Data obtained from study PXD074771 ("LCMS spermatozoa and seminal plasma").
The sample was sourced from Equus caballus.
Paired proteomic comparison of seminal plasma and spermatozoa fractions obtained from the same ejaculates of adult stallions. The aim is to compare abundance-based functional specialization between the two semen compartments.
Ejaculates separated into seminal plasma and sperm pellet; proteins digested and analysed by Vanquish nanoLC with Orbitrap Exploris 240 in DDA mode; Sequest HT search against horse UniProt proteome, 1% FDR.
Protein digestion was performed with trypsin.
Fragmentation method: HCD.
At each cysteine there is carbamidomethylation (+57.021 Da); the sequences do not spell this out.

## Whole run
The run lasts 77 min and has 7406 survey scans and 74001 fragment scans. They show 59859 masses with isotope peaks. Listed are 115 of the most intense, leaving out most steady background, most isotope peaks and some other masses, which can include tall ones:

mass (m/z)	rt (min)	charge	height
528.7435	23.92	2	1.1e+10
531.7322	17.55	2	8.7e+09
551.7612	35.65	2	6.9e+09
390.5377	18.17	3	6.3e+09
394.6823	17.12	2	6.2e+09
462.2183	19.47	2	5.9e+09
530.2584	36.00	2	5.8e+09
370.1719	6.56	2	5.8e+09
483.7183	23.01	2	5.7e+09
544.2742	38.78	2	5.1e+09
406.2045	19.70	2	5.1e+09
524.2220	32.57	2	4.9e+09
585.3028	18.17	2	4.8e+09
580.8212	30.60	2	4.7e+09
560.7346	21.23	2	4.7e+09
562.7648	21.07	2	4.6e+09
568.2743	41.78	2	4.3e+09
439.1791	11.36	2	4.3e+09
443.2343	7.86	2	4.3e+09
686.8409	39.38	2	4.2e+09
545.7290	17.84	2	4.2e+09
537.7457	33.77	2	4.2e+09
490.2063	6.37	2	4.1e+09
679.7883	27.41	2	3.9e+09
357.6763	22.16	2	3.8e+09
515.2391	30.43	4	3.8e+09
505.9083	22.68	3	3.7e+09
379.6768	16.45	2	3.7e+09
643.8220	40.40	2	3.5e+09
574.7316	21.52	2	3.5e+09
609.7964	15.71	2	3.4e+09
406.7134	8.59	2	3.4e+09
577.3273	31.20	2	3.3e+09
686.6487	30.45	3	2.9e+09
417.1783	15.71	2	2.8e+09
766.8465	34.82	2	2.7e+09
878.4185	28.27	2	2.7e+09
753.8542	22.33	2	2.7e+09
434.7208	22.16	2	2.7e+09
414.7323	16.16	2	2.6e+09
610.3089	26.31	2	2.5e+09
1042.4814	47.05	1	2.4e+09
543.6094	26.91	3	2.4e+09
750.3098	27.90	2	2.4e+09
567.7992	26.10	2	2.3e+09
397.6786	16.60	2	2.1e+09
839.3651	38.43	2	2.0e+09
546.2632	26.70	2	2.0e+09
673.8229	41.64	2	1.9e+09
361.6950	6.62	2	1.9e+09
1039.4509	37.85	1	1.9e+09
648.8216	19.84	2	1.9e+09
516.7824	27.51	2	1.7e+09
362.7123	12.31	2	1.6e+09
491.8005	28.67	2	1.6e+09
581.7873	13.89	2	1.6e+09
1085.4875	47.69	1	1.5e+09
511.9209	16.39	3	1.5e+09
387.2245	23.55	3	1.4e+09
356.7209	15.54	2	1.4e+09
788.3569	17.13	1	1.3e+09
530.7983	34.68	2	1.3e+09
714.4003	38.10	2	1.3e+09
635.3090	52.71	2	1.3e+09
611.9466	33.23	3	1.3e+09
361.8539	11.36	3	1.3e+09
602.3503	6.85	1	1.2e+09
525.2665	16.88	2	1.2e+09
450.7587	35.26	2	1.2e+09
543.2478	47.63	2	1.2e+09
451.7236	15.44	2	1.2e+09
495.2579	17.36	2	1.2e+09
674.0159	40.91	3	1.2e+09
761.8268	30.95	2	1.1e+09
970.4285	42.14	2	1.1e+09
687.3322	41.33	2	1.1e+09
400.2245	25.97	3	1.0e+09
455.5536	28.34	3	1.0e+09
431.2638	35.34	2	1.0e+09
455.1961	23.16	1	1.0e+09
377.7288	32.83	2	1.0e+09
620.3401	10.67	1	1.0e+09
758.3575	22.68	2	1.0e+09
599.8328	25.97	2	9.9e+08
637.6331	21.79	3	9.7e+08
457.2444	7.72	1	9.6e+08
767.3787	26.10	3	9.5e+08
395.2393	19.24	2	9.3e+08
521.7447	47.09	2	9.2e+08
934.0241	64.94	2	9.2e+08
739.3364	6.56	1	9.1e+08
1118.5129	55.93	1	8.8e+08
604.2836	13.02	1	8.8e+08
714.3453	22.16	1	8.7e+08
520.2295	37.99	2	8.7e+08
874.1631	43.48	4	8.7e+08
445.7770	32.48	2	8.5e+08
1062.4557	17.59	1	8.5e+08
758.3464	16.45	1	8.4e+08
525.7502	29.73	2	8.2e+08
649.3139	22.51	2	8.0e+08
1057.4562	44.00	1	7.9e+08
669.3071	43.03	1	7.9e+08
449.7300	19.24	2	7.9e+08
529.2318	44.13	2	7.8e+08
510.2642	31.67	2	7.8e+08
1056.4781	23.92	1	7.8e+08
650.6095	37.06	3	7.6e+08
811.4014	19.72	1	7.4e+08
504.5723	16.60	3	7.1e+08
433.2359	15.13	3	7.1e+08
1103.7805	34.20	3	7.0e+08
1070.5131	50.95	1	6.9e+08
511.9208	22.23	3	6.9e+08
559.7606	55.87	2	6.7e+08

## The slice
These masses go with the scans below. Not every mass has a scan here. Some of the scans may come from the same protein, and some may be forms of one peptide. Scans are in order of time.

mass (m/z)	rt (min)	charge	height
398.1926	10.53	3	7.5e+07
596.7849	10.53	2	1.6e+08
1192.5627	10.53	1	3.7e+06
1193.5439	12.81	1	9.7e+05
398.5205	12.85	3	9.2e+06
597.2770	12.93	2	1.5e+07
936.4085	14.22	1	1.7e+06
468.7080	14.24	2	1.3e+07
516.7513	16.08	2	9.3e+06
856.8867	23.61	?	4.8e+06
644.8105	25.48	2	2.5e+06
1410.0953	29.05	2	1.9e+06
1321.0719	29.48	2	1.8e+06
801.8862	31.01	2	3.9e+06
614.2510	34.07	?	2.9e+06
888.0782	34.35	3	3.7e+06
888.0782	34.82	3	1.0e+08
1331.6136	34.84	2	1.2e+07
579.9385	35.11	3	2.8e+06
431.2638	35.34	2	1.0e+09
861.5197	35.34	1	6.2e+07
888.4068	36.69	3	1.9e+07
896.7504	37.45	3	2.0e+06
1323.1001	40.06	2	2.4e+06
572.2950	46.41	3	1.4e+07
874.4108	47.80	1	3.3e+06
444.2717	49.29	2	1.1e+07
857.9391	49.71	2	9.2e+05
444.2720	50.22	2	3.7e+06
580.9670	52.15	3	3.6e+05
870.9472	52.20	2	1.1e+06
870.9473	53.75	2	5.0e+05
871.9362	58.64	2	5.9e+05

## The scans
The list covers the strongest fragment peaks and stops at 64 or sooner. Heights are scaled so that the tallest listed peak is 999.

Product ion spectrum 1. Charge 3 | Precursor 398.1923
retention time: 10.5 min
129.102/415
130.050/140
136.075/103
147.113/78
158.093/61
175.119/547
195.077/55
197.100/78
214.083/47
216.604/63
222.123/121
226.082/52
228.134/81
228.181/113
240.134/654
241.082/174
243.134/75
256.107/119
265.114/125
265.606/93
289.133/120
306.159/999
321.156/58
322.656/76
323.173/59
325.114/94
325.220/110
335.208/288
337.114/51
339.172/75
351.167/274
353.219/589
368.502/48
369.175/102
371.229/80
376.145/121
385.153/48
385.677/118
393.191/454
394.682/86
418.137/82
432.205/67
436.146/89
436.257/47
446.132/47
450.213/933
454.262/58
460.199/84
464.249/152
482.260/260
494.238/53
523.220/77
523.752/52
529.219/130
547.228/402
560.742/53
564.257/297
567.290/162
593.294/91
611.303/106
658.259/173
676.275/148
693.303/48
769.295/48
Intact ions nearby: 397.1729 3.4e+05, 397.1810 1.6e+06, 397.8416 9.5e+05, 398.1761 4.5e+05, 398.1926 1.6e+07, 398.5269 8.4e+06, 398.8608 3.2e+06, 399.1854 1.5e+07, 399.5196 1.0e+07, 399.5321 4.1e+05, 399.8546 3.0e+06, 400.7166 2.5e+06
Peak annotations:
ion	m/z
y1 +R	175.119
y2 +M	306.159
y3 +S	393.191
y3(2+)	197.100
y4 +G	450.213
y5 +N	564.257
y6 +E	693.303
b3 +EKI	371.229
y1-NH3	158.093
y2-NH3	289.133
y4-H2O	432.205
y4-H2O(2+)	216.604
y5-NH3	547.228
y6-NH3	676.275
y9-NH3(2+)	523.752
b2-H2O	240.134
b3-H2O	353.219
b4-H2O	482.260
b5-H2O	611.303
int IE	243.134
Peptide call: EKIEENGSMR
Estimated confidence: very strong, 99%
Source protein: Lipocalin/cytosolic fatty-acid binding domain-containing protein (LOC111770574, A0A3Q2HX90)

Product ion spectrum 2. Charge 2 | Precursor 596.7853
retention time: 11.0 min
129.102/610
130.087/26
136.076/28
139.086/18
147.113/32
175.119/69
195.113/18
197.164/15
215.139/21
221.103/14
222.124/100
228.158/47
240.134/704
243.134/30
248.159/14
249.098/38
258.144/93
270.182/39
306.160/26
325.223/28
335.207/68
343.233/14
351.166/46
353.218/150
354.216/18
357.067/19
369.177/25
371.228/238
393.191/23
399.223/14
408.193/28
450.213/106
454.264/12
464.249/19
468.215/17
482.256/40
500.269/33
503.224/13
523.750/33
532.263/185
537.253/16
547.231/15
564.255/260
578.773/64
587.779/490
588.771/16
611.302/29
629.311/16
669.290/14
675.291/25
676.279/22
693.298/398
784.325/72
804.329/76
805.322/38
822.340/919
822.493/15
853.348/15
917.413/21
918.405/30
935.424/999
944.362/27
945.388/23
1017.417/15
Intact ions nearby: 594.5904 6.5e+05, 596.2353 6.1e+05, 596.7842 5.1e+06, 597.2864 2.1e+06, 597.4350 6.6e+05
Same neutral mass as scan 1, at another charge. Shared peaks include that scan's b3, y1, y2, y3, y4, y5 and y6.
Peak annotations:
ion	m/z
y1 +R	175.119
y2 +M	306.160
y3 +S	393.191
y4 +G	450.213
y5 +N	564.255
y6 +E	693.298
y7 +E	822.340
y8 +I	935.424
y8(2+)	468.215
y9(2+) +K	532.263
b2 +EK	258.144
b3 +I	371.228
b4 +E	500.269
b5 +E	629.311
y5-NH3	547.231
y6-H2O	675.291
y7-H2O	804.329
y7-NH3	805.322
y8-H2O	917.413
y8-NH3	918.405
y9-NH3(2+)	523.750
b2-H2O	240.134
b3-H2O	353.218
b4-H2O	482.256
b5-H2O	611.302
a3	343.233
precursor-H2O(2+)	587.779
int IE-CO	215.139
int IE	243.134
Peptide call: EKIEENGSMR
Estimated confidence: very strong, 99%
Source protein: Lipocalin/cytosolic fatty-acid binding domain-containing protein (LOC111770574, A0A3Q2HX90)

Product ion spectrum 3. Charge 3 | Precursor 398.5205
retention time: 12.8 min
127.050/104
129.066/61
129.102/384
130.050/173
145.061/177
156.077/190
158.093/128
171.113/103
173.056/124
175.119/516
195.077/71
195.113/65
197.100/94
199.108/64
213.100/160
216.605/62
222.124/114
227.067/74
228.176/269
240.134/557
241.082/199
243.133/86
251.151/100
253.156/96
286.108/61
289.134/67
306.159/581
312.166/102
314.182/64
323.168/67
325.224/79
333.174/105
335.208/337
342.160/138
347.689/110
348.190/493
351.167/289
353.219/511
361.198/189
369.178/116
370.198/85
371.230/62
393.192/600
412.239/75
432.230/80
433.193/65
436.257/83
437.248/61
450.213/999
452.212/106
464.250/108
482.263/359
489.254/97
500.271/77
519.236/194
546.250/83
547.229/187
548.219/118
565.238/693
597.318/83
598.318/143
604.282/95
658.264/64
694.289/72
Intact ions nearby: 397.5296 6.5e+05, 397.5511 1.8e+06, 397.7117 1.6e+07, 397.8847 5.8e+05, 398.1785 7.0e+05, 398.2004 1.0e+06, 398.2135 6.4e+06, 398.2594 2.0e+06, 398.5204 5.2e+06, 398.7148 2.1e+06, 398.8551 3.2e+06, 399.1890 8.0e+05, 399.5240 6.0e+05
Relative to scan 2, this peptide measures about 0.98 Da heavier. Recurring here: that scan's b3, b4, y1, y2, y3 and y4. Moved by the same mass: that scan's y5 to 565.238, y6 to 694.289.
Peak annotations:
ion	m/z
y1 +R	175.119
y2 +M	306.159
y3 +S	393.192
y3(2+)	197.100
y4 +G	450.213
y5 +N(deam)	565.238
y6 +E	694.289
b3 +EKI	371.230
b4 +E	500.271
y1-NH3	158.093
y2-NH3	289.134
y4-H2O(2+)	216.605
y5-H2O	547.229
y5-NH3	548.219
b2-H2O	240.134
b3-H2O	353.219
b4-H2O	482.263
int GS-H2O	127.050
int GS	145.061
int N(deam)G	173.056
int IE	243.133
Peptide call: EKIEEN(deam)GSMR
Estimated confidence: very strong, 99%
Source protein: Lipocalin/cytosolic fatty-acid binding domain-containing protein (LOC111770574, A0A3Q2HX90)

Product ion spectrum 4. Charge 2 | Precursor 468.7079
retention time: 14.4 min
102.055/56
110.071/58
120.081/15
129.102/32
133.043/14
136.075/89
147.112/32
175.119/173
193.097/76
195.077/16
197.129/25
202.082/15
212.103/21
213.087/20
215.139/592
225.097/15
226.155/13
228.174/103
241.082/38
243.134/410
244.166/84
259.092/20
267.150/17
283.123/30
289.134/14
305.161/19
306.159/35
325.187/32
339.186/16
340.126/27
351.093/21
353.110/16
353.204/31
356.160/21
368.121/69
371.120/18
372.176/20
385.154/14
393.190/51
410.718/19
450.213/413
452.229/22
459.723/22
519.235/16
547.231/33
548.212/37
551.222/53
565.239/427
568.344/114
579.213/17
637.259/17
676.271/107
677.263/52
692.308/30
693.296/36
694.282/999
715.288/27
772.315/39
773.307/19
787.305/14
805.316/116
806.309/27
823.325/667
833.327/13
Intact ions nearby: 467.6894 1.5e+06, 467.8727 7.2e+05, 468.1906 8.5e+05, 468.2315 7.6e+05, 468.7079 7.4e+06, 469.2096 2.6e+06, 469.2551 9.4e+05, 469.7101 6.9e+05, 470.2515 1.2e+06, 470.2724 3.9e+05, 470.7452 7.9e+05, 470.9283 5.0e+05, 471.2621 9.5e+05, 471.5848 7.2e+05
Compared with scan 3, this peptide measures about 257.14 Da lighter. Recurring here: that scan's y1, y2, y3, y4, y5 and y6. Moved by the same mass: scan 3's b4 to 243.134 (b2 here).
Peak annotations:
ion	m/z
y1 +R	175.119
y2 +M	306.159
y3 +S	393.190
y4 +G	450.213
y5 +N(deam)	565.239
y5(2+)	283.123
y6 +E	694.282
y7 +E	823.325
b2 +IE	243.134
b3 +E	372.176
y2-NH3	289.134
y5-H2O	547.231
y5-NH3	548.212
y6-H2O	676.271
y7-H2O	805.316
a2	215.139
int EE-H2O	241.082
int EE	259.092
Imm-E	102.055
Peptide call: IEEN(deam)GSMR
Estimated confidence: very strong, 99%
Source protein: Lipocalin/cytosolic fatty-acid binding domain-containing protein (LOC111770574, A0A3Q2HX90)

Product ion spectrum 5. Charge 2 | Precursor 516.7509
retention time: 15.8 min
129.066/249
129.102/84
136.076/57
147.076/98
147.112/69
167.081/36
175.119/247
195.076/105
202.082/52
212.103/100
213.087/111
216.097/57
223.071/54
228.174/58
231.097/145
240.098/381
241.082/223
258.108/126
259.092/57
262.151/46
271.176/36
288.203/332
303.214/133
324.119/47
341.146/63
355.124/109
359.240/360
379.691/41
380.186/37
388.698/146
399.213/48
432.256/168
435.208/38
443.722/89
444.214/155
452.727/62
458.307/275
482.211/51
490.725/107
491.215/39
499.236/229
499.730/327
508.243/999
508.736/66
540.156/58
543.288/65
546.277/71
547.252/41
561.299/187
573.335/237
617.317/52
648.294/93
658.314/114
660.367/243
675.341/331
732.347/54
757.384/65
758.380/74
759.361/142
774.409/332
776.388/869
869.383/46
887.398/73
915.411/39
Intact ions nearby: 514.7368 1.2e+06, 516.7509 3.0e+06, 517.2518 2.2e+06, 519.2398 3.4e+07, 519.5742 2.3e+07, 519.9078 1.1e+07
Peak annotations:
ion	m/z
y1 +R	175.119
y2 +I	288.203
y3 +A	359.240
y4 +V	458.307
y5 +D	573.335
y6 +S	660.367
y7 +N	774.409
b2 +EE	259.092
y2-NH3	271.176
y7-NH3	757.384
b2-H2O	241.082
b3-H2O	355.124
a2	231.097
Peptide call: EENSDVAIR
Estimated confidence: very strong, 99%
Source protein: Lipocalin/cytosolic fatty-acid binding domain-containing protein (LOC111770574, A0A3Q2HX90)

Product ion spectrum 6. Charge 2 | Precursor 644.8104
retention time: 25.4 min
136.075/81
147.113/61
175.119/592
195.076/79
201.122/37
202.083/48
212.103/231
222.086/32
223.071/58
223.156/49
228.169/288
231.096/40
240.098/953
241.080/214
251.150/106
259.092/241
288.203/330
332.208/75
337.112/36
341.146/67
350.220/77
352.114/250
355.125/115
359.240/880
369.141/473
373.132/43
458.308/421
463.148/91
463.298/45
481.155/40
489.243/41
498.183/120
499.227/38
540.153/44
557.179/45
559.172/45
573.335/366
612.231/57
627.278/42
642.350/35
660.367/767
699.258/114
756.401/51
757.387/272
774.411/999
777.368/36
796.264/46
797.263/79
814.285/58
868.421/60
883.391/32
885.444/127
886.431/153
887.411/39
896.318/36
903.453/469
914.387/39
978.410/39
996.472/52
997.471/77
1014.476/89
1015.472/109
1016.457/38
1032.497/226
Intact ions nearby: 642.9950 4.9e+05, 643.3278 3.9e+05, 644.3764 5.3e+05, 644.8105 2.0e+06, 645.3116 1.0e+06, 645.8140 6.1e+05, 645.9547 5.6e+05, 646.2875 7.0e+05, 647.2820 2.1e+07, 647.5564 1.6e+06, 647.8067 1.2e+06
Relative to scan 5, this peptide measures about 256.12 Da heavier. The peaks in common include that scan's y1, y2, y3, y4, y5, y6 and y7.
Peak annotations:
ion	m/z
y1 +R	175.119
y2 +I	288.203
y3 +A	359.240
y4 +V	458.308
y5 +D	573.335
y6 +S	660.367
y7 +N	774.411
y8 +E	903.453
y9 +E	1032.497
y7-H2O	756.401
y7-NH3	757.387
y8-H2O	885.444
y8-NH3	886.431
y9-H2O	1014.476
y9-NH3	1015.472
b2-NH3	240.098
b3-NH3	369.141
b4-NH3	498.183
b5-NH3	612.231
b6-NH3	699.258
b7-NH3	814.285
int NS	202.083
int EE-CO	231.096
int EE-H2O	241.080
int EE	259.092
Peptide call: QQEENSDVAIR
Estimated confidence: very strong, 99%
Source protein: Lipocalin/cytosolic fatty-acid binding domain-containing protein (LOC111770574, A0A3Q2HX90)

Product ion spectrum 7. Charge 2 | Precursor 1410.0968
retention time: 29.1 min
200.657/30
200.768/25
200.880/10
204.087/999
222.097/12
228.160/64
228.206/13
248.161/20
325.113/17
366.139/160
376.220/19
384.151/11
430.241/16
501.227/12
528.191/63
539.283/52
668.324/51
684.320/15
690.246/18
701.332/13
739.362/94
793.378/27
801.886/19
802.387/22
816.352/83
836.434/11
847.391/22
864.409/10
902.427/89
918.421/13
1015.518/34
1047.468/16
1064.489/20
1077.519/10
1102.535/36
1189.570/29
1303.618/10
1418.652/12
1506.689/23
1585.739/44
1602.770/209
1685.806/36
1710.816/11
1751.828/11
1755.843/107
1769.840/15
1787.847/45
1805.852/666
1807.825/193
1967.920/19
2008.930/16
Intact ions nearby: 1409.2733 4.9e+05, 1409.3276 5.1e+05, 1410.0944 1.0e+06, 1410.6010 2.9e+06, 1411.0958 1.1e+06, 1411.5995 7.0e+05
Peak annotations:
ion	m/z
y2 +TK	248.161
y3 +Q	376.220
y4 +Y	539.283
y5 +E	668.324
y6 +A	739.362
y7 +Y	902.427
y8 +L	1015.518
y9 +S	1102.535
y10 +S	1189.570
y11 +N	1303.618
y12 +D	1418.652
b5	501.227
b8 +SLY	864.409
b10 +AE	1064.489
b7-NH3	684.320
b8-NH3	847.391
b9-NH3	918.421
b10-NH3	1047.468
HexNAc	204.087
HexHexNAc	366.139
Hex2HexNAc	528.191
Y0(2+)	801.886
Y0	1602.770
Y1	1805.852
Y2	2008.930
Y0(2+) iso1	802.387
Peptide call: ALDN(HexNAc2Hex5)SSLYAEYQTK
Estimated confidence: strong, 90%
Source protein: Lipocalin/cytosolic fatty-acid binding domain-containing protein (LOC111770574, A0A3Q2HX90)

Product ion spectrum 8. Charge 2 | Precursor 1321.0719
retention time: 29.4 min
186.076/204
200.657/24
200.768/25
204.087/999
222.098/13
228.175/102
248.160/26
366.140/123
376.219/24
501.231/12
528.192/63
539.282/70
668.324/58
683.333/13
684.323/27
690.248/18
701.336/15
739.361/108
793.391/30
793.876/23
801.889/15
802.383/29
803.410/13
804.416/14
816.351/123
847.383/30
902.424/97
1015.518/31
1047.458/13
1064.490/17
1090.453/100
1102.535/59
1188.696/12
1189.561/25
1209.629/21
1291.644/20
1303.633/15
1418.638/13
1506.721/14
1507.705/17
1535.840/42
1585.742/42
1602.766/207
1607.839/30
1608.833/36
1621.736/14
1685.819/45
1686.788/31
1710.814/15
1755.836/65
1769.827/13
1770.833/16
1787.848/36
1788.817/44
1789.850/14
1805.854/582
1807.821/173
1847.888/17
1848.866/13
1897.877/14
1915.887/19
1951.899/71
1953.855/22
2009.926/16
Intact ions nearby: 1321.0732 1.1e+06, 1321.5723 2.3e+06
Peak annotations:
ion	m/z
y2 +TK	248.160
y3 +Q	376.219
y4 +Y	539.282
y5 +E	668.324
y6 +A	739.361
y7 +Y	902.424
y8 +L	1015.518
y9 +S	1102.535
y10 +S	1189.561
y12 +DN	1418.638
b5	501.231
b7 +SL	701.336
b10 +YAE	1064.490
b7-H2O	683.333
b7-NH3	684.323
b8-NH3	847.383
b10-NH3	1047.458
HexNAc-H2O	186.076
HexNAc	204.087
HexHexNAc	366.140
Hex2HexNAc	528.192
Y0(2+)	801.889
Y0	1602.766
Y1	1805.854
Y1+Fuc	1951.899
Y0(2+) iso1	802.383
Peptide call: ALDN(HexNAc2Hex3Fuc1)SSLYAEYQTK
Estimated confidence: strong, 90%
Source protein: Lipocalin/cytosolic fatty-acid binding domain-containing protein (LOC111770574, A0A3Q2HX90)

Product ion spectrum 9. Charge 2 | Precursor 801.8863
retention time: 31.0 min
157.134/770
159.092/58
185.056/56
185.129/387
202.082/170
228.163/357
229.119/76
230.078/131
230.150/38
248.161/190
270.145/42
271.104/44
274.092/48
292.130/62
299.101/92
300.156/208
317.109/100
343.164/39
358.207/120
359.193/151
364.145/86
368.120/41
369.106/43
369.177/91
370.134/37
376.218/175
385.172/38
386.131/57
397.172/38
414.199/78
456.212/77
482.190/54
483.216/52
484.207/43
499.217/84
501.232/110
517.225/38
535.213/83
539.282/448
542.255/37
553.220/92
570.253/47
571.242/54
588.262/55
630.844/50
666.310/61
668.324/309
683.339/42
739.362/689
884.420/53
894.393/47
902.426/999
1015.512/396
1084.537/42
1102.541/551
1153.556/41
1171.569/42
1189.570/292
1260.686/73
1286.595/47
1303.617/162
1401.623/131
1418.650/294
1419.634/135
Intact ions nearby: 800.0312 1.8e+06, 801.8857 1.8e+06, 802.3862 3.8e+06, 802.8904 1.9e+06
Peak annotations:
ion	m/z
y2 +TK	248.161
y3 +Q	376.218
y4 +Y	539.282
y5 +E	668.324
y6 +A	739.362
y7 +Y	902.426
y8 +L	1015.512
y9 +S	1102.541
y10 +S	1189.570
y11 +N	1303.617
y12 +D	1418.650
b2 +AL	185.129
b3 +D	300.156
b4 +N	414.199
b5 +S	501.232
b6 +S	588.262
y2-H2O	230.150
y3-H2O	358.207
y3-NH3	359.193
y7-H2O	884.420
y9-H2O	1084.537
y10-H2O	1171.569
y11-NH3	1286.595
y12-NH3	1401.623
b4-NH3	397.172
b5-H2O	483.216
b5-NH3	484.207
b6-H2O	570.253
b6-NH3	571.242
b7-H2O	683.339
a2	157.134
int NS	202.082
int LD	229.119
int DN	230.078
int YQ	292.130
int DNS-H2O	299.101
int DNS	317.109
int LDN	343.164
Peptide call: ALDNSSLYAEYQTK
Estimated confidence: very strong, 99%
Source protein: Lipocalin/cytosolic fatty-acid binding domain-containing protein (LOC111770574, A0A3Q2HX90)

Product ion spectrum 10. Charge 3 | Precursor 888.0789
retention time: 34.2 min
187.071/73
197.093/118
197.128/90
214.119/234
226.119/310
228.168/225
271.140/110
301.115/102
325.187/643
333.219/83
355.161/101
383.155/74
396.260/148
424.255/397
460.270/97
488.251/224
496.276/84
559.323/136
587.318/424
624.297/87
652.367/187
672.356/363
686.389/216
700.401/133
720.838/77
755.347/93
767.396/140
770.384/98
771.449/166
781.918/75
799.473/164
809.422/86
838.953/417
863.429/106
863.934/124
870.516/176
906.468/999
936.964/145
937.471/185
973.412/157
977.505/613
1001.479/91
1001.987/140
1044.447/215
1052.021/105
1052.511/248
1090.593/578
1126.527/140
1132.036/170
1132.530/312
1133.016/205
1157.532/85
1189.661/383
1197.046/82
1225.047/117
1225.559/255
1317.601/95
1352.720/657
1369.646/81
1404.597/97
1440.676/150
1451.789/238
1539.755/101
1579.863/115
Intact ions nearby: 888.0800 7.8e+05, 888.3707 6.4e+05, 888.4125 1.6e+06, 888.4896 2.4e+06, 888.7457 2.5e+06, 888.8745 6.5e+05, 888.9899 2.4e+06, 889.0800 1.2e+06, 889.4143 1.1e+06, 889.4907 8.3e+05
Peak annotations:
ion	m/z
y3 +SVK	333.219
y4 +Y	496.276
y6 +GV	652.367
y7 +D	767.396
y10 +TEE	1126.527
y12 +DK	1369.646
y13 +A	1440.676
y13(2+)	720.838
y14 +V	1539.755
y14(2+)	770.384
y16(2+) +SV	863.429
y17(2+) +F	936.964
y18(2+) +E	1001.479
y19(2+) +T	1052.021
y20(2+) +C	1132.036
y22(2+) +GE	1225.047
b2 +VN	214.119
b3 +G	271.140
y2-H2O	228.168
b2-NH3	197.093
b4-NH3	383.155
y16(2+) iso1	863.934
y17(2+) iso1	937.471
y18(2+) iso1	1001.987
y20(2+) iso1	1132.530
Peptide call: VNGECTEFSVVADKTEEDGVYSVK
Estimated confidence: very strong, 99%
Source protein: Lipocalin/cytosolic fatty-acid binding domain-containing protein (LOC111770574, A0A3Q2HX90)

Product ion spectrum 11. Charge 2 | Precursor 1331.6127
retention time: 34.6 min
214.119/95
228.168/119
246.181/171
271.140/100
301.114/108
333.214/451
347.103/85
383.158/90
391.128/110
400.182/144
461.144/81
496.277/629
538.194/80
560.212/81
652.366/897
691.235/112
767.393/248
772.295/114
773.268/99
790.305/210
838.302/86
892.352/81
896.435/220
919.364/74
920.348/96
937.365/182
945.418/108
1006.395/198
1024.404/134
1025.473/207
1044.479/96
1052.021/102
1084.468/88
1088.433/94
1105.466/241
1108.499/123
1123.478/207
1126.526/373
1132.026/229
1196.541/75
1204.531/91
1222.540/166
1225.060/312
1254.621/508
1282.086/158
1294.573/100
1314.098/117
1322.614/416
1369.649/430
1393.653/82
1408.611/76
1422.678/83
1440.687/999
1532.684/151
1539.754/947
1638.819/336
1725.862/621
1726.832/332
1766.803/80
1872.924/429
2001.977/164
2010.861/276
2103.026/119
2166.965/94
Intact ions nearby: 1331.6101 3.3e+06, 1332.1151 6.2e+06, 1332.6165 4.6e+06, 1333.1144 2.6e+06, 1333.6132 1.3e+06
The same neutral mass as scan 10, at another charge and at about the same time. Shared peaks include that scan's y7, y10, y12, y13, y14, y19(2+), y20(2+) and y22(2+).
Peak annotations:
ion	m/z
y2 +VK	246.181
y3 +S	333.214
y4 +Y	496.277
y6 +GV	652.366
y7 +D	767.393
y8 +E	896.435
y9 +E	1025.473
y10 +T	1126.526
y11 +K	1254.621
y12 +D	1369.649
y13 +A	1440.687
y14 +V	1539.754
y15 +V	1638.819
y16 +S	1725.862
y17 +F	1872.924
y18 +E	2001.977
y19 +T	2103.026
y19(2+)	1052.021
y20(2+) +C	1132.026
y21(2+) +E	1196.541
y22(2+) +G	1225.060
y23(2+) +N	1282.086
b2 +VN	214.119
b3 +G	271.140
b4 +E	400.182
b5 +C	560.212
b7 +TE	790.305
b8 +F	937.365
b9 +S	1024.404
b10 +V	1123.478
b11 +V	1222.540
b13 +AD	1408.611
b16 +KTE	1766.803
b18 +ED	2010.861
b20 +GV	2166.965
y2-H2O	228.168
y13-H2O	1422.678
b4-NH3	383.158
b7-H2O	772.295
b7-NH3	773.268
b8-H2O	919.364
b8-NH3	920.348
b9-H2O	1006.395
b10-H2O	1105.466
b11-H2O	1204.531
precursor-H2O(2+)	1322.614
int NGE	301.114
int GEC	347.103
int ECT	391.128
int NGEC	461.144
int CTEF	538.194
Peptide call: VNGECTEFSVVADKTEEDGVYSVK
Estimated confidence: very strong, 99%
Source protein: Lipocalin/cytosolic fatty-acid binding domain-containing protein (LOC111770574, A0A3Q2HX90)

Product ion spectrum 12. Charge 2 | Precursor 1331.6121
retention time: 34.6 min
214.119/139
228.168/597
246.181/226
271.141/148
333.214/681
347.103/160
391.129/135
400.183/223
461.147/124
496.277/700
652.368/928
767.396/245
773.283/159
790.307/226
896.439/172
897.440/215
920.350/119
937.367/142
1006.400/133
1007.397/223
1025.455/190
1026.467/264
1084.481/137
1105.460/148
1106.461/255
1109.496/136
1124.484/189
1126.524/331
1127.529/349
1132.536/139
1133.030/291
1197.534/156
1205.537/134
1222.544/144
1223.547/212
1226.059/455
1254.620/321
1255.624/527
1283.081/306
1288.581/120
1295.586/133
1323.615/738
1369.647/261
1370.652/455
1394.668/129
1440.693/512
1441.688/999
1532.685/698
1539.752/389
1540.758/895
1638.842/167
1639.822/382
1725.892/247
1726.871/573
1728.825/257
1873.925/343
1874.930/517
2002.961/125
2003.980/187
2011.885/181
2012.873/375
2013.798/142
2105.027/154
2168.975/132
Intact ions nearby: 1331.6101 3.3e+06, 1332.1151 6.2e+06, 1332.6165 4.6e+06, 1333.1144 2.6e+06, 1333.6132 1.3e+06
Same precursor as scan 11 and at about the same time. The peaks in common include scan 11's y7, y8, y10, y11, y12, y13, y14 and y15.
Peak annotations:
ion	m/z
y2 +VK	246.181
y3 +S	333.214
y4 +Y	496.277
y6 +GV	652.368
y7 +D	767.396
y8 +E	896.439
y10 +TE	1126.524
y11 +K	1254.620
y12 +D	1369.647
y13 +A	1440.693
y14 +V	1539.752
y15 +V	1638.842
b2 +VN	214.119
b3 +G	271.141
b4 +E	400.183
b7 +CTE	790.307
b8 +F	937.367
b11 +SVV	1222.544
y10-NH3	1109.496
b7-NH3	773.283
b8-NH3	920.350
b9-H2O	1006.400
b10-H2O	1105.460
int GEC	347.103
int ECT	391.129
int NGEC	461.147
y10 iso1	1127.529
b11 iso1	1223.547
Peptide call: VNGECTEFSVVADKTEEDGVYSVK
Estimated confidence: very strong, 99%
Source protein: Lipocalin/cytosolic fatty-acid binding domain-containing protein (LOC111770574, A0A3Q2HX90)

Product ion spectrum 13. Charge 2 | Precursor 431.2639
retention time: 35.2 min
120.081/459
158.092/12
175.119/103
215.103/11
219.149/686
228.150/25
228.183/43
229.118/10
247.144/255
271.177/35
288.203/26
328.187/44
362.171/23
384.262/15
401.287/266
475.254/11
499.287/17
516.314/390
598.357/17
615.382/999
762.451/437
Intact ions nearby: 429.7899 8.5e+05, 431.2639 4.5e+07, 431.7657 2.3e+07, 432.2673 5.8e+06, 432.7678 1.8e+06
Peak annotations:
ion	m/z
y1 +R	175.119
y2 +I	288.203
y3 +L	401.287
y4 +D	516.314
y5 +V	615.382
y6 +F	762.451
b2 +VF	247.144
y1-NH3	158.092
y2-NH3	271.177
y3-NH3	384.262
y4-NH3	499.287
y5-NH3	598.357
a2	219.149
int VD	215.103
int DL	229.118
int VDL	328.187
int FVD	362.171
int FVDL	475.254
Imm-F	120.081
Peptide call: VFVDLIR
Estimated confidence: very strong, 99%
Source protein: Lipocalin/cytosolic fatty-acid binding domain-containing protein (LOC111770574, A0A3Q2HX90)

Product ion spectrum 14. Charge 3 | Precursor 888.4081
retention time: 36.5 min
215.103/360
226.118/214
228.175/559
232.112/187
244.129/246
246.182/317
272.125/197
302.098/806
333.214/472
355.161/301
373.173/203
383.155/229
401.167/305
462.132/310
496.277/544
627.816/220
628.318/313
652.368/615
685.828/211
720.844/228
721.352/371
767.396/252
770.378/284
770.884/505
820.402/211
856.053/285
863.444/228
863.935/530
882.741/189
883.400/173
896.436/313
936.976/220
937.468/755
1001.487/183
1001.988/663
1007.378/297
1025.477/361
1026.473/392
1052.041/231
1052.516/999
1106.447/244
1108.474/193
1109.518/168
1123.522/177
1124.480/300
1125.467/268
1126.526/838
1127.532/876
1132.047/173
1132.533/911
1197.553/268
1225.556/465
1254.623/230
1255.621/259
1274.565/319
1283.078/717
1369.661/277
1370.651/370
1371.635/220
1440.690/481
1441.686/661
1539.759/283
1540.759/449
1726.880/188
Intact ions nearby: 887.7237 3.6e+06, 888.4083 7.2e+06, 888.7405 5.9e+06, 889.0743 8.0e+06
Against scan 10, the neutral mass is about 0.99 Da heavier. The peaks in common include scan 10's y7, y10, y12, y13, y13(2+), y14, y14(2+) and y18(2+). Shifted by that mass: that scan's b2 to 215.103, b3 to 272.125.
Peak annotations:
ion	m/z
y2 +VK	246.182
y3 +S	333.214
y4 +Y	496.277
y6 +GV	652.368
y7 +D	767.396
y8 +E	896.436
y9 +E	1025.477
y10 +T	1126.526
y11 +K	1254.623
y11(2+)	627.816
y12 +D	1369.661
y13 +A	1440.690
y13(2+)	720.844
y14 +V	1539.759
y14(2+)	770.378
y18(2+)	1001.487
b2 +VN(deam)	215.103
b3 +G	272.125
b4 +E	401.167
y20-NH3(2+)	1123.522
b4-H2O	383.155
b9-H2O	1007.378
b10-H2O	1106.447
a3	244.129
a4	373.173
int N(deam)GE	302.098
int N(deam)GEC	462.132
y11(2+) iso1	628.318
y13(2+) iso1	721.352
y14(2+) iso1	770.884
y9 iso1	1026.473
y10 iso1	1127.532
y11 iso1	1255.621
y13 iso1	1441.686
y14 iso1	1540.759
Peptide call: VN(deam)GECTEFSVVADKTEEDGVYSVK
Estimated confidence: very strong, 98%
Source protein: Lipocalin/cytosolic fatty-acid binding domain-containing protein (LOC111770574, A0A3Q2HX90)

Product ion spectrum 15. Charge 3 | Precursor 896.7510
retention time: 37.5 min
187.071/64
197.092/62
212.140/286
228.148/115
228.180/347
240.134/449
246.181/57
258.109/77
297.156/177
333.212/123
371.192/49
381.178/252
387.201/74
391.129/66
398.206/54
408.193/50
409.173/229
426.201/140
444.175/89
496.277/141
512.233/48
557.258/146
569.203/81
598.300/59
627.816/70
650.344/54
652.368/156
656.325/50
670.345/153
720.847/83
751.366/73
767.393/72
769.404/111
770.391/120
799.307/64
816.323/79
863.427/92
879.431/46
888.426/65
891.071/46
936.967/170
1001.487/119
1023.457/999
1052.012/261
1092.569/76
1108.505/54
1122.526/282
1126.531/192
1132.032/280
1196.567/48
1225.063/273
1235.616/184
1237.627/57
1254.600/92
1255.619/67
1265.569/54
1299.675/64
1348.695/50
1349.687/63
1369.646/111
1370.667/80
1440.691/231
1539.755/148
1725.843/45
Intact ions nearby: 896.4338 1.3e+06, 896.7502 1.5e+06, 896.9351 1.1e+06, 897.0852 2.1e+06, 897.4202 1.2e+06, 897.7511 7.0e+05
Relative to scan 10, this peptide measures about 26.02 Da heavier. Recurring here: scan 10's y14, y14(2+), y16(2+), y17(2+), y18(2+), y19(2+), y20(2+) and y22(2+). Moved by the same mass: that scan's b2 to 240.134, b3 to 297.156.
Peak annotations:
ion	m/z
y2 +VK	246.181
y3 +S	333.212
y4 +Y	496.277
y6 +GV	652.368
y7 +D	767.393
y10 +TEE	1126.531
y11(2+) +K	627.816
y12 +D	1369.646
y13 +A	1440.691
y13(2+)	720.847
y14 +V	1539.755
y14(2+)	770.391
y16 +SV	1725.843
y16(2+)	863.427
y17(2+) +F	936.967
y18(2+) +E	1001.487
y19(2+) +T	1052.012
y20(2+) +C	1132.032
y21(2+) +E	1196.567
y22(2+) +G	1225.063
b2 +(+26)-VN	240.134
b3 +G	297.156
b4 +E	426.201
b7 +CTE	816.323
y10-H2O	1108.505
b4-H2O	408.193
b4-NH3	409.173
b5-NH3	569.203
b7-NH3	799.307
a2	212.140
a4	398.206
precursor-NH3(3+)	891.071
int GE	187.071
int ECT	391.129
Peptide call: (+26)-VNGECTEFSVVADKTEEDGVYSVK
Estimated confidence: moderate, 80%
Source protein: Lipocalin/cytosolic fatty-acid binding domain-containing protein (LOC111770574, A0A3Q2HX90), if the peptide is right

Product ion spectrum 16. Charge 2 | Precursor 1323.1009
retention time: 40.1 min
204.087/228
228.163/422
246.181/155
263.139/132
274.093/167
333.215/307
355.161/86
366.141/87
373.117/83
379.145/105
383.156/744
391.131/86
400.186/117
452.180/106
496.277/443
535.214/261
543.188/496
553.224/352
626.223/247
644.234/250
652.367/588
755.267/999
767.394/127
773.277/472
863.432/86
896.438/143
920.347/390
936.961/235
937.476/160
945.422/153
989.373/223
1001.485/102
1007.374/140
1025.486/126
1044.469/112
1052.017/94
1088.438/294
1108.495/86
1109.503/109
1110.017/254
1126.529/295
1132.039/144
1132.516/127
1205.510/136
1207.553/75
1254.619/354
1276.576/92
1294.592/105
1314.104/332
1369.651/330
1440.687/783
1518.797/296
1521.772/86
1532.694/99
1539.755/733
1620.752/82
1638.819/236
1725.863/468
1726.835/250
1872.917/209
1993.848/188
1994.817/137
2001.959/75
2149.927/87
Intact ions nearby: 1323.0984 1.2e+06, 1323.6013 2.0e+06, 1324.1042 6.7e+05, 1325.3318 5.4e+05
Relative to scan 12, this peptide measures about 17.02 Da lighter. Shared peaks include scan 12's y7, y8, y10, y11, y12, y13, y14 and y15. Moved by the same mass: that scan's b4 to 383.156, b7 to 773.277, b8 to 920.347, b11 to 1205.510.
Peak annotations:
ion	m/z
y2 +VK	246.181
y3 +S	333.215
y4 +Y	496.277
y6 +GV	652.367
y7 +D	767.394
y8 +E	896.438
y9 +E	1025.486
y10 +T	1126.529
y11 +K	1254.619
y12 +D	1369.651
y13 +A	1440.687
y14 +V	1539.755
y15 +V	1638.819
y16 +S	1725.863
y16(2+)	863.432
y17 +F	1872.917
y17(2+)	936.961
y18 +E	2001.959
y18(2+)	1001.485
y19(2+) +T	1052.017
y20(2+) +C	1132.039
b4	383.156
b5 +C	543.188
b6 +T	644.234
b7 +E	773.277
b8 +F	920.347
b9 +S	1007.374
b11 +VV	1205.510
b18	1993.848
b20 +GV	2149.927
y10-NH3	1109.503
b6-H2O	626.223
b7-H2O	755.267
b9-H2O	989.373
b10-H2O	1088.438
a4	355.161
precursor-H2O(2+)	1314.104
int VY	263.139
int ECT-H2O	373.117
int ECT	391.131
Peptide call: VN(-nh3)GECTEFSVVADKTEEDGVYSVK
Estimated confidence: moderate, 70%
Source protein: Lipocalin/cytosolic fatty-acid binding domain-containing protein (LOC111770574, A0A3Q2HX90), if the peptide is right

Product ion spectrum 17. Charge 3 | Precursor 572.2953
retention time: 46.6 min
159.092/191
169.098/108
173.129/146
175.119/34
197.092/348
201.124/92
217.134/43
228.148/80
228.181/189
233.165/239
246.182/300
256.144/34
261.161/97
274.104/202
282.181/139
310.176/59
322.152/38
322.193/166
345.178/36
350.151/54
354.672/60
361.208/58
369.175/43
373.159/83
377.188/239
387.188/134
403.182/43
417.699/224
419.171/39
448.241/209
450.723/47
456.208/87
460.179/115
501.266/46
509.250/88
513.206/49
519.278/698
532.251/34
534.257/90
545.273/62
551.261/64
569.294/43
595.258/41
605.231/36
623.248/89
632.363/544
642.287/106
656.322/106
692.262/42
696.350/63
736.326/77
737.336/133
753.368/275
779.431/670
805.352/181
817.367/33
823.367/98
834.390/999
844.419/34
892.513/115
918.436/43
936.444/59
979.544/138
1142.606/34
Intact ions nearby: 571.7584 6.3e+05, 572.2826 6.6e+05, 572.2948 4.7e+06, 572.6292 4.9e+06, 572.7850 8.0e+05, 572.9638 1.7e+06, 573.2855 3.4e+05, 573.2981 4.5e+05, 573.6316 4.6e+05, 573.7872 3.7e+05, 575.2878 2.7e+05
Peak annotations:
ion	m/z
y2 +VK	246.182
y3 +D	361.208
y4 +S	448.241
y5 +A	519.278
y6 +L	632.363
y7 +F	779.431
y8 +I	892.513
y9 +S	979.544
y10 +Y	1142.606
b2 +IS	201.124
b4 +GE	387.188
b6 +WY	736.326
b7 +S	823.367
b8 +I	936.444
y5-H2O	501.266
b4-H2O	369.175
b7-H2O	805.352
b8-H2O	918.436
a2	173.129
int IF-CO	233.165
int IF	261.161
int SGE	274.104
int WY	350.151
Imm-W	159.092
Peptide call: ISGEWYSIFLASDVK
Estimated confidence: very strong, 99%
Source protein: Lipocalin/cytosolic fatty-acid binding domain-containing protein (LOC111770574, A0A3Q2HX90)

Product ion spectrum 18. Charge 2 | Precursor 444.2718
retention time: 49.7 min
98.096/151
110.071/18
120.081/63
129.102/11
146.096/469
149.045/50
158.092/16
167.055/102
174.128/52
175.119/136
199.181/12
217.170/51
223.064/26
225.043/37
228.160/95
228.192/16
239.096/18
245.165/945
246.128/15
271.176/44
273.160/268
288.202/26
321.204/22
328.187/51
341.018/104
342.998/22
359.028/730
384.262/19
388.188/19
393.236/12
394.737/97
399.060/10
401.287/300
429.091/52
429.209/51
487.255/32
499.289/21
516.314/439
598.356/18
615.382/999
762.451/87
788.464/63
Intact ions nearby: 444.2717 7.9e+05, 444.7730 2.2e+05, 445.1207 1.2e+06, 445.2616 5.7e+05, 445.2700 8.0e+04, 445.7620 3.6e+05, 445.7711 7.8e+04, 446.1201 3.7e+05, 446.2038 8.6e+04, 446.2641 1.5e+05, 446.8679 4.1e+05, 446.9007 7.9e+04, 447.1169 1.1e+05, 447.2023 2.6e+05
Relative to scan 13, this peptide measures about 26.02 Da heavier. The peaks in common include that scan's y1, y2, y3, y4, y5 and y6. Shifted by that mass: scan 13's b2 to 273.160.
Peak annotations:
ion	m/z
y1 +R	175.119
y2 +I	288.202
y3 +L	401.287
y4 +D	516.314
y5 +V	615.382
y6 +F	762.451
b2 +(+26)-VF	273.160
b4 +VD	487.255
y1-NH3	158.092
y2-NH3	271.176
y3-NH3	384.262
y4-NH3	499.289
y5-NH3	598.356
a1	98.096
a2	245.165
int VDL	328.187
Imm-F	120.081
Peptide call: (+26)-VFVDLIR
Estimated confidence: moderate, 80%
Source protein: Lipocalin/cytosolic fatty-acid binding domain-containing protein (LOC111770574, A0A3Q2HX90), if the peptide is right

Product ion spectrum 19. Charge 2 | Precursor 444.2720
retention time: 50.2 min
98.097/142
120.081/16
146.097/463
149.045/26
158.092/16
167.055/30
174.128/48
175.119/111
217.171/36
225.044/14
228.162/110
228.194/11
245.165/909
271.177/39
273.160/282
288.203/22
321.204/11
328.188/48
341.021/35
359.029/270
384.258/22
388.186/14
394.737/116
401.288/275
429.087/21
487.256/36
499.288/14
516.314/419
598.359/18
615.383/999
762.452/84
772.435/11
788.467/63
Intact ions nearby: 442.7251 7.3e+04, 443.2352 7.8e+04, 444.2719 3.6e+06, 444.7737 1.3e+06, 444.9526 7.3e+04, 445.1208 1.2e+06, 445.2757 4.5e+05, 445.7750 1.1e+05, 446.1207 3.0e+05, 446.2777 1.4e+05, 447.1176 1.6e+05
Against scan 13, the neutral mass is about 26.02 Da heavier. Recurring here: scan 13's y1, y2, y3, y4, y5 and y6. Shifted by that mass: that scan's b2 to 273.160.
Peak annotations:
ion	m/z
y1 +R	175.119
y2 +I	288.203
y3 +L	401.288
y4 +D	516.314
y5 +V	615.383
y6 +F	762.452
b2 +(+26)-VF	273.160
b4 +VD	487.256
y1-NH3	158.092
y2-NH3	271.177
y3-NH3	384.258
y4-NH3	499.288
y5-NH3	598.359
a1	98.097
a2	245.165
int VDL	328.188
Imm-F	120.081
Peptide call: (+26)-VFVDLIR
Estimated confidence: moderate, 75%
Source protein: Lipocalin/cytosolic fatty-acid binding domain-containing protein (LOC111770574, A0A3Q2HX90), if the peptide is right

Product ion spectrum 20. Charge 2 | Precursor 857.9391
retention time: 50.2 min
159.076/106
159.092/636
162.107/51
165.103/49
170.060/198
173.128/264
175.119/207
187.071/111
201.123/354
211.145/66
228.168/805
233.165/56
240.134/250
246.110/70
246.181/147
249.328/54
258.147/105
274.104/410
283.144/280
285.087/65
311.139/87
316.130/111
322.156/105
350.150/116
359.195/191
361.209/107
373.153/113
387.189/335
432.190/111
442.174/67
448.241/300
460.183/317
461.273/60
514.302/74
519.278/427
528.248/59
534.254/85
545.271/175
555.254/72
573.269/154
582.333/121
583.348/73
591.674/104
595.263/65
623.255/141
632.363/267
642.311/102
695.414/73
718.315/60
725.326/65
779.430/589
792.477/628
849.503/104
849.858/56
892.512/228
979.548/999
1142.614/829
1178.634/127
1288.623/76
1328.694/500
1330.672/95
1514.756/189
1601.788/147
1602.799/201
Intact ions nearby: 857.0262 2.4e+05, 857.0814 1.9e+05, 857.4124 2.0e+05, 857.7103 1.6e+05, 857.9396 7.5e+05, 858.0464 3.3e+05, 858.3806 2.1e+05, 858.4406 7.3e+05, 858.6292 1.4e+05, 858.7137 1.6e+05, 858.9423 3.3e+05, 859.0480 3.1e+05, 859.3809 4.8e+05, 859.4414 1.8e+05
Same neutral mass as scan 17, at another charge, but 4 min later. Recurring here: scan 17's y3, y4, y5, y6, y7, y8, y9 and y10.
Peak annotations:
ion	m/z
y2 +VK	246.181
y3 +D	361.209
y4 +S	448.241
y5 +A	519.278
y6 +L	632.363
y7 +F	779.430
y8 +I	892.512
y9 +S	979.548
y10 +Y	1142.614
y11 +W	1328.694
y13 +GE	1514.756
y14 +S	1601.788
b2 +IS	201.123
b3 +G	258.147
b4 +E	387.189
b5 +W	573.269
b3-H2O	240.134
b5-H2O	555.254
b6-H2O	718.315
a2	173.128
a4	359.195
a5	545.271
int AS	159.076
int GE	187.071
int SGE	274.104
int EW	316.130
int WY-CO	322.156
int WY	350.150
int GEW	373.153
int SGEW	460.183
int SIFL	461.273
Imm-W	159.092
y14 iso1	1602.799
Peptide call: ISGEWYSIFLASDVK
Estimated confidence: very strong, 99%
Source protein: Lipocalin/cytosolic fatty-acid binding domain-containing protein (LOC111770574, A0A3Q2HX90)

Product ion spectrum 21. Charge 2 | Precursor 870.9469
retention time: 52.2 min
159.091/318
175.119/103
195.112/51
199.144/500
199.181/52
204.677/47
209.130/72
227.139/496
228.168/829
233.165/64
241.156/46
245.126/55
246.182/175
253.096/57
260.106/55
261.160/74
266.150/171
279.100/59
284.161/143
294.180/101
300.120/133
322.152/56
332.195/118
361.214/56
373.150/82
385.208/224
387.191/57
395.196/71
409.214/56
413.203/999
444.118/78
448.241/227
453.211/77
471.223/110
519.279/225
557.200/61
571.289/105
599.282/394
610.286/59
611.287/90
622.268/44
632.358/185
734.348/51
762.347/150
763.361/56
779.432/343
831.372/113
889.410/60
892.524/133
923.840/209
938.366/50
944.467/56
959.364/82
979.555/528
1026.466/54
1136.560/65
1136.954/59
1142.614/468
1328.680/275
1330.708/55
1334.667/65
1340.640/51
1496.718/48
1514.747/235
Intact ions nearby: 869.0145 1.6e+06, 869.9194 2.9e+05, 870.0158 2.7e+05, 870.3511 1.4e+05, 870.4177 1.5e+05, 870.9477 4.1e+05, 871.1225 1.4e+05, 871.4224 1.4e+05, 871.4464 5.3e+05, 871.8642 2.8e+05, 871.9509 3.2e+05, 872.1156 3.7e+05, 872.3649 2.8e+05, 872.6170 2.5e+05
Relative to scan 17, this peptide measures about 26.02 Da heavier. The peaks in common include that scan's y3, y4, y5, y6, y7, y8, y9 and y10. Moved by the same mass: that scan's b2 to 227.139, b4 to 413.203, b6 to 762.347.
Peak annotations:
ion	m/z
y2 +VK	246.182
y3 +D	361.214
y4 +S	448.241
y5 +A	519.279
y6 +L	632.358
y7 +F	779.432
y8 +I	892.524
y9 +S	979.555
y10 +Y	1142.614
y11 +W	1328.680
y13 +GE	1514.747
b2 +(+26)-IS	227.139
b3 +G	284.161
b4 +E	413.203
b5 +W	599.282
b6 +Y	762.347
y13-H2O	1496.718
b2-H2O	209.130
b3-H2O	266.150
b4-H2O	395.196
b7-H2O	831.372
b8-H2O	944.467
a2	199.144
a4	385.208
a5	571.289
a6	734.348
int IF-CO	233.165
int IF	261.160
int FLA	332.195
int GEW	373.150
int LASD	387.191
Imm-W	159.091
Peptide call: (+26)-ISGEWYSIFLASDVK
Estimated confidence: strong, 85%
Source protein: Lipocalin/cytosolic fatty-acid binding domain-containing protein (LOC111770574, A0A3Q2HX90)

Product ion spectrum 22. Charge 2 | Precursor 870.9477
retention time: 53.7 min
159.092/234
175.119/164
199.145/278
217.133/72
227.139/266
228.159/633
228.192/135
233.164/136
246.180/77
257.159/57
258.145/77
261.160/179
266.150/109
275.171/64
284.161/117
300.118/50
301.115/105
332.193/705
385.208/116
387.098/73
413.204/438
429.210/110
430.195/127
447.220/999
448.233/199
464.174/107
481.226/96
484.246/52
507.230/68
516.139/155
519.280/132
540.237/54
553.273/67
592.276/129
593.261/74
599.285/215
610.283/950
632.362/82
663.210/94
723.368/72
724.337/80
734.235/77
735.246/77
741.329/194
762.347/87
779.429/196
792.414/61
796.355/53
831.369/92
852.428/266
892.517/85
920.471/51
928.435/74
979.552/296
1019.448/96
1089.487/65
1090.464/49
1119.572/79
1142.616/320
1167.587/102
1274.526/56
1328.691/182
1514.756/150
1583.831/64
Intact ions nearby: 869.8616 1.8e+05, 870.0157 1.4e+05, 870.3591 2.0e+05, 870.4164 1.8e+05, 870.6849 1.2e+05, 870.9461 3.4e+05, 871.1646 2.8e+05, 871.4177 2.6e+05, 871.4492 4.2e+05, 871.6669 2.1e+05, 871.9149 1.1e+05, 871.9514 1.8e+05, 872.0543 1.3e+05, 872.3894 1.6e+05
The same precursor as scan 21, but 2 min later. Shared peaks include that scan's y5, y6, y7, y8, y9, y10, y11 and y13.
Peak annotations:
ion	m/z
y2 +VK	246.180
y5 +ASD	519.280
y6 +L	632.362
y7 +F	779.429
y8 +I	892.517
y9 +S	979.552
y10 +Y	1142.616
y11 +W	1328.691
y13 +GE	1514.756
b2 +(+26)-IS	227.139
b3 +G	284.161
b4 +E	413.204
b5 +W	599.285
b6 +Y	762.347
b3-H2O	266.150
b7-H2O	831.369
a2	199.145
a4	385.208
Imm-W	159.092
Peptide call: (+26)-ISGEWYSIFLASDVK
Estimated confidence: strong, 85%
Source protein: Lipocalin/cytosolic fatty-acid binding domain-containing protein (LOC111770574, A0A3Q2HX90)

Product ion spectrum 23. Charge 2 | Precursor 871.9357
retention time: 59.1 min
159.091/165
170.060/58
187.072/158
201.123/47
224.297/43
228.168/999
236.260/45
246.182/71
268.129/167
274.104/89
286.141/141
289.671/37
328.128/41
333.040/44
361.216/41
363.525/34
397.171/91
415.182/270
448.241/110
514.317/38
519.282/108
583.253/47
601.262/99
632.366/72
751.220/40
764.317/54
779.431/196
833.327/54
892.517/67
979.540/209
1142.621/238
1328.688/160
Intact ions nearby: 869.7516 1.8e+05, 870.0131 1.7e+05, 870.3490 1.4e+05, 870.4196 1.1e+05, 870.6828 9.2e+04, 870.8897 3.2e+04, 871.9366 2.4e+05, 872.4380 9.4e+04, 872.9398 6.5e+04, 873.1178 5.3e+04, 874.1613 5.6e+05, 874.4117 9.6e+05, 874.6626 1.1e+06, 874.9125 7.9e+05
Relative to scan 17, this peptide measures about 27.99 Da heavier. The peaks in common include scan 17's y2, y4, y5, y6, y7, y8, y9 and y10. Shifted by that mass: that scan's b4 to 415.182, b6 to 764.317.
Peak annotations:
ion	m/z
y2 +VK	246.182
y4 +SD	448.241
y5 +A	519.282
y6 +L	632.366
y7 +F	779.431
y8 +I	892.517
y9 +S	979.540
y10 +Y	1142.621
y11 +W	1328.688
b3 +(fo)-ISG	286.141
b4 +E	415.182
b5 +W	601.262
b6 +Y	764.317
b3-H2O	268.129
b4-H2O	397.171
b5-H2O	583.253
a2	201.123
int GE	187.072
int SGE	274.104
Imm-W	159.091
Peptide call: (fo)-ISGEWYSIFLASDVK
Estimated confidence: moderate, 70%
Source protein: Lipocalin/cytosolic fatty-acid binding domain-containing protein (LOC111770574, A0A3Q2HX90), if the peptide is right

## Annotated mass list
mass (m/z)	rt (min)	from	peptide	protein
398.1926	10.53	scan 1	EKIEENGSMR	Lipocalin/cytosolic fatty-acid binding domain-containing protein (A0A3Q2HX90)
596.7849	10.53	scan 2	EKIEENGSMR	Lipocalin/cytosolic fatty-acid binding domain-containing protein (A0A3Q2HX90)
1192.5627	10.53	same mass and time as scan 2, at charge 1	EKIEENGSMR	Lipocalin/cytosolic fatty-acid binding domain-containing protein (A0A3Q2HX90)
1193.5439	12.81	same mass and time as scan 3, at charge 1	EKIEEN(deam)GSMR	Lipocalin/cytosolic fatty-acid binding domain-containing protein (A0A3Q2HX90)
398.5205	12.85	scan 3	EKIEEN(deam)GSMR	Lipocalin/cytosolic fatty-acid binding domain-containing protein (A0A3Q2HX90)
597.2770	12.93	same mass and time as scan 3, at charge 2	EKIEEN(deam)GSMR	Lipocalin/cytosolic fatty-acid binding domain-containing protein (A0A3Q2HX90)
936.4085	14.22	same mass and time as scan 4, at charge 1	IEEN(deam)GSMR	Lipocalin/cytosolic fatty-acid binding domain-containing protein (A0A3Q2HX90)
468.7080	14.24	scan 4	IEEN(deam)GSMR	Lipocalin/cytosolic fatty-acid binding domain-containing protein (A0A3Q2HX90)
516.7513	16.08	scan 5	EENSDVAIR	Lipocalin/cytosolic fatty-acid binding domain-containing protein (A0A3Q2HX90)
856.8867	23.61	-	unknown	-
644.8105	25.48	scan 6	QQEENSDVAIR	Lipocalin/cytosolic fatty-acid binding domain-containing protein (A0A3Q2HX90)
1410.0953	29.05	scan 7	ALDN(HexNAc2Hex5)SSLYAEYQTK	Lipocalin/cytosolic fatty-acid binding domain-containing protein (A0A3Q2HX90)
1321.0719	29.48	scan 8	ALDN(HexNAc2Hex3Fuc1)SSLYAEYQTK	Lipocalin/cytosolic fatty-acid binding domain-containing protein (A0A3Q2HX90)
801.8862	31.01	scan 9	ALDNSSLYAEYQTK	Lipocalin/cytosolic fatty-acid binding domain-containing protein (A0A3Q2HX90)
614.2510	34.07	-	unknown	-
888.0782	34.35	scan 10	VNGECTEFSVVADKTEEDGVYSVK	Lipocalin/cytosolic fatty-acid binding domain-containing protein (A0A3Q2HX90)
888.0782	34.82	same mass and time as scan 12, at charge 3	VNGECTEFSVVADKTEEDGVYSVK	Lipocalin/cytosolic fatty-acid binding domain-containing protein (A0A3Q2HX90)
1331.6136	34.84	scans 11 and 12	VNGECTEFSVVADKTEEDGVYSVK	Lipocalin/cytosolic fatty-acid binding domain-containing protein (A0A3Q2HX90)
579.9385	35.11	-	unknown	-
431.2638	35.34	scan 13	VFVDLIR	Lipocalin/cytosolic fatty-acid binding domain-containing protein (A0A3Q2HX90)
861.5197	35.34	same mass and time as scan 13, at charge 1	VFVDLIR	Lipocalin/cytosolic fatty-acid binding domain-containing protein (A0A3Q2HX90)
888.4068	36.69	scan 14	VN(deam)GECTEFSVVADKTEEDGVYSVK	Lipocalin/cytosolic fatty-acid binding domain-containing protein (A0A3Q2HX90)
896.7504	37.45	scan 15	(+26)-VNGECTEFSVVADKTEEDGVYSVK (uncertain)	Lipocalin/cytosolic fatty-acid binding domain-containing protein (A0A3Q2HX90), if the peptide is right
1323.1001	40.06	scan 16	VN(-nh3)GECTEFSVVADKTEEDGVYSVK (uncertain)	Lipocalin/cytosolic fatty-acid binding domain-containing protein (A0A3Q2HX90), if the peptide is right
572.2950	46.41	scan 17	ISGEWYSIFLASDVK	Lipocalin/cytosolic fatty-acid binding domain-containing protein (A0A3Q2HX90)
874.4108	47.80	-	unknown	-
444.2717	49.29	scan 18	(+26)-VFVDLIR (uncertain)	Lipocalin/cytosolic fatty-acid binding domain-containing protein (A0A3Q2HX90), if the peptide is right
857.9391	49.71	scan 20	ISGEWYSIFLASDVK	Lipocalin/cytosolic fatty-acid binding domain-containing protein (A0A3Q2HX90)
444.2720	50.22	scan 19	(+26)-VFVDLIR (uncertain)	Lipocalin/cytosolic fatty-acid binding domain-containing protein (A0A3Q2HX90), if the peptide is right
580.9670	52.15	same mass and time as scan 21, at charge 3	(+26)-ISGEWYSIFLASDVK	Lipocalin/cytosolic fatty-acid binding domain-containing protein (A0A3Q2HX90)
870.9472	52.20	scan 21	(+26)-ISGEWYSIFLASDVK	Lipocalin/cytosolic fatty-acid binding domain-containing protein (A0A3Q2HX90)
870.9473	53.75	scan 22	(+26)-ISGEWYSIFLASDVK	Lipocalin/cytosolic fatty-acid binding domain-containing protein (A0A3Q2HX90)
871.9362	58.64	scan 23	(fo)-ISGEWYSIFLASDVK (uncertain)	Lipocalin/cytosolic fatty-acid binding domain-containing protein (A0A3Q2HX90), if the peptide is right

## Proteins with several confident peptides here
- Scans 1, 2, 3, 4, 5, 6, 7, 8, 9, 10, 11, 12, 13, 14, 17, 20, 21 and 22: 8 peptides of Lipocalin/cytosolic fatty-acid binding domain-containing protein (LOC111770574, A0A3Q2HX90). These scans cover residues 16-26 and 33-102 of its 187 residues. Scans 15, 16, 18, 19 and 23 may belong here too.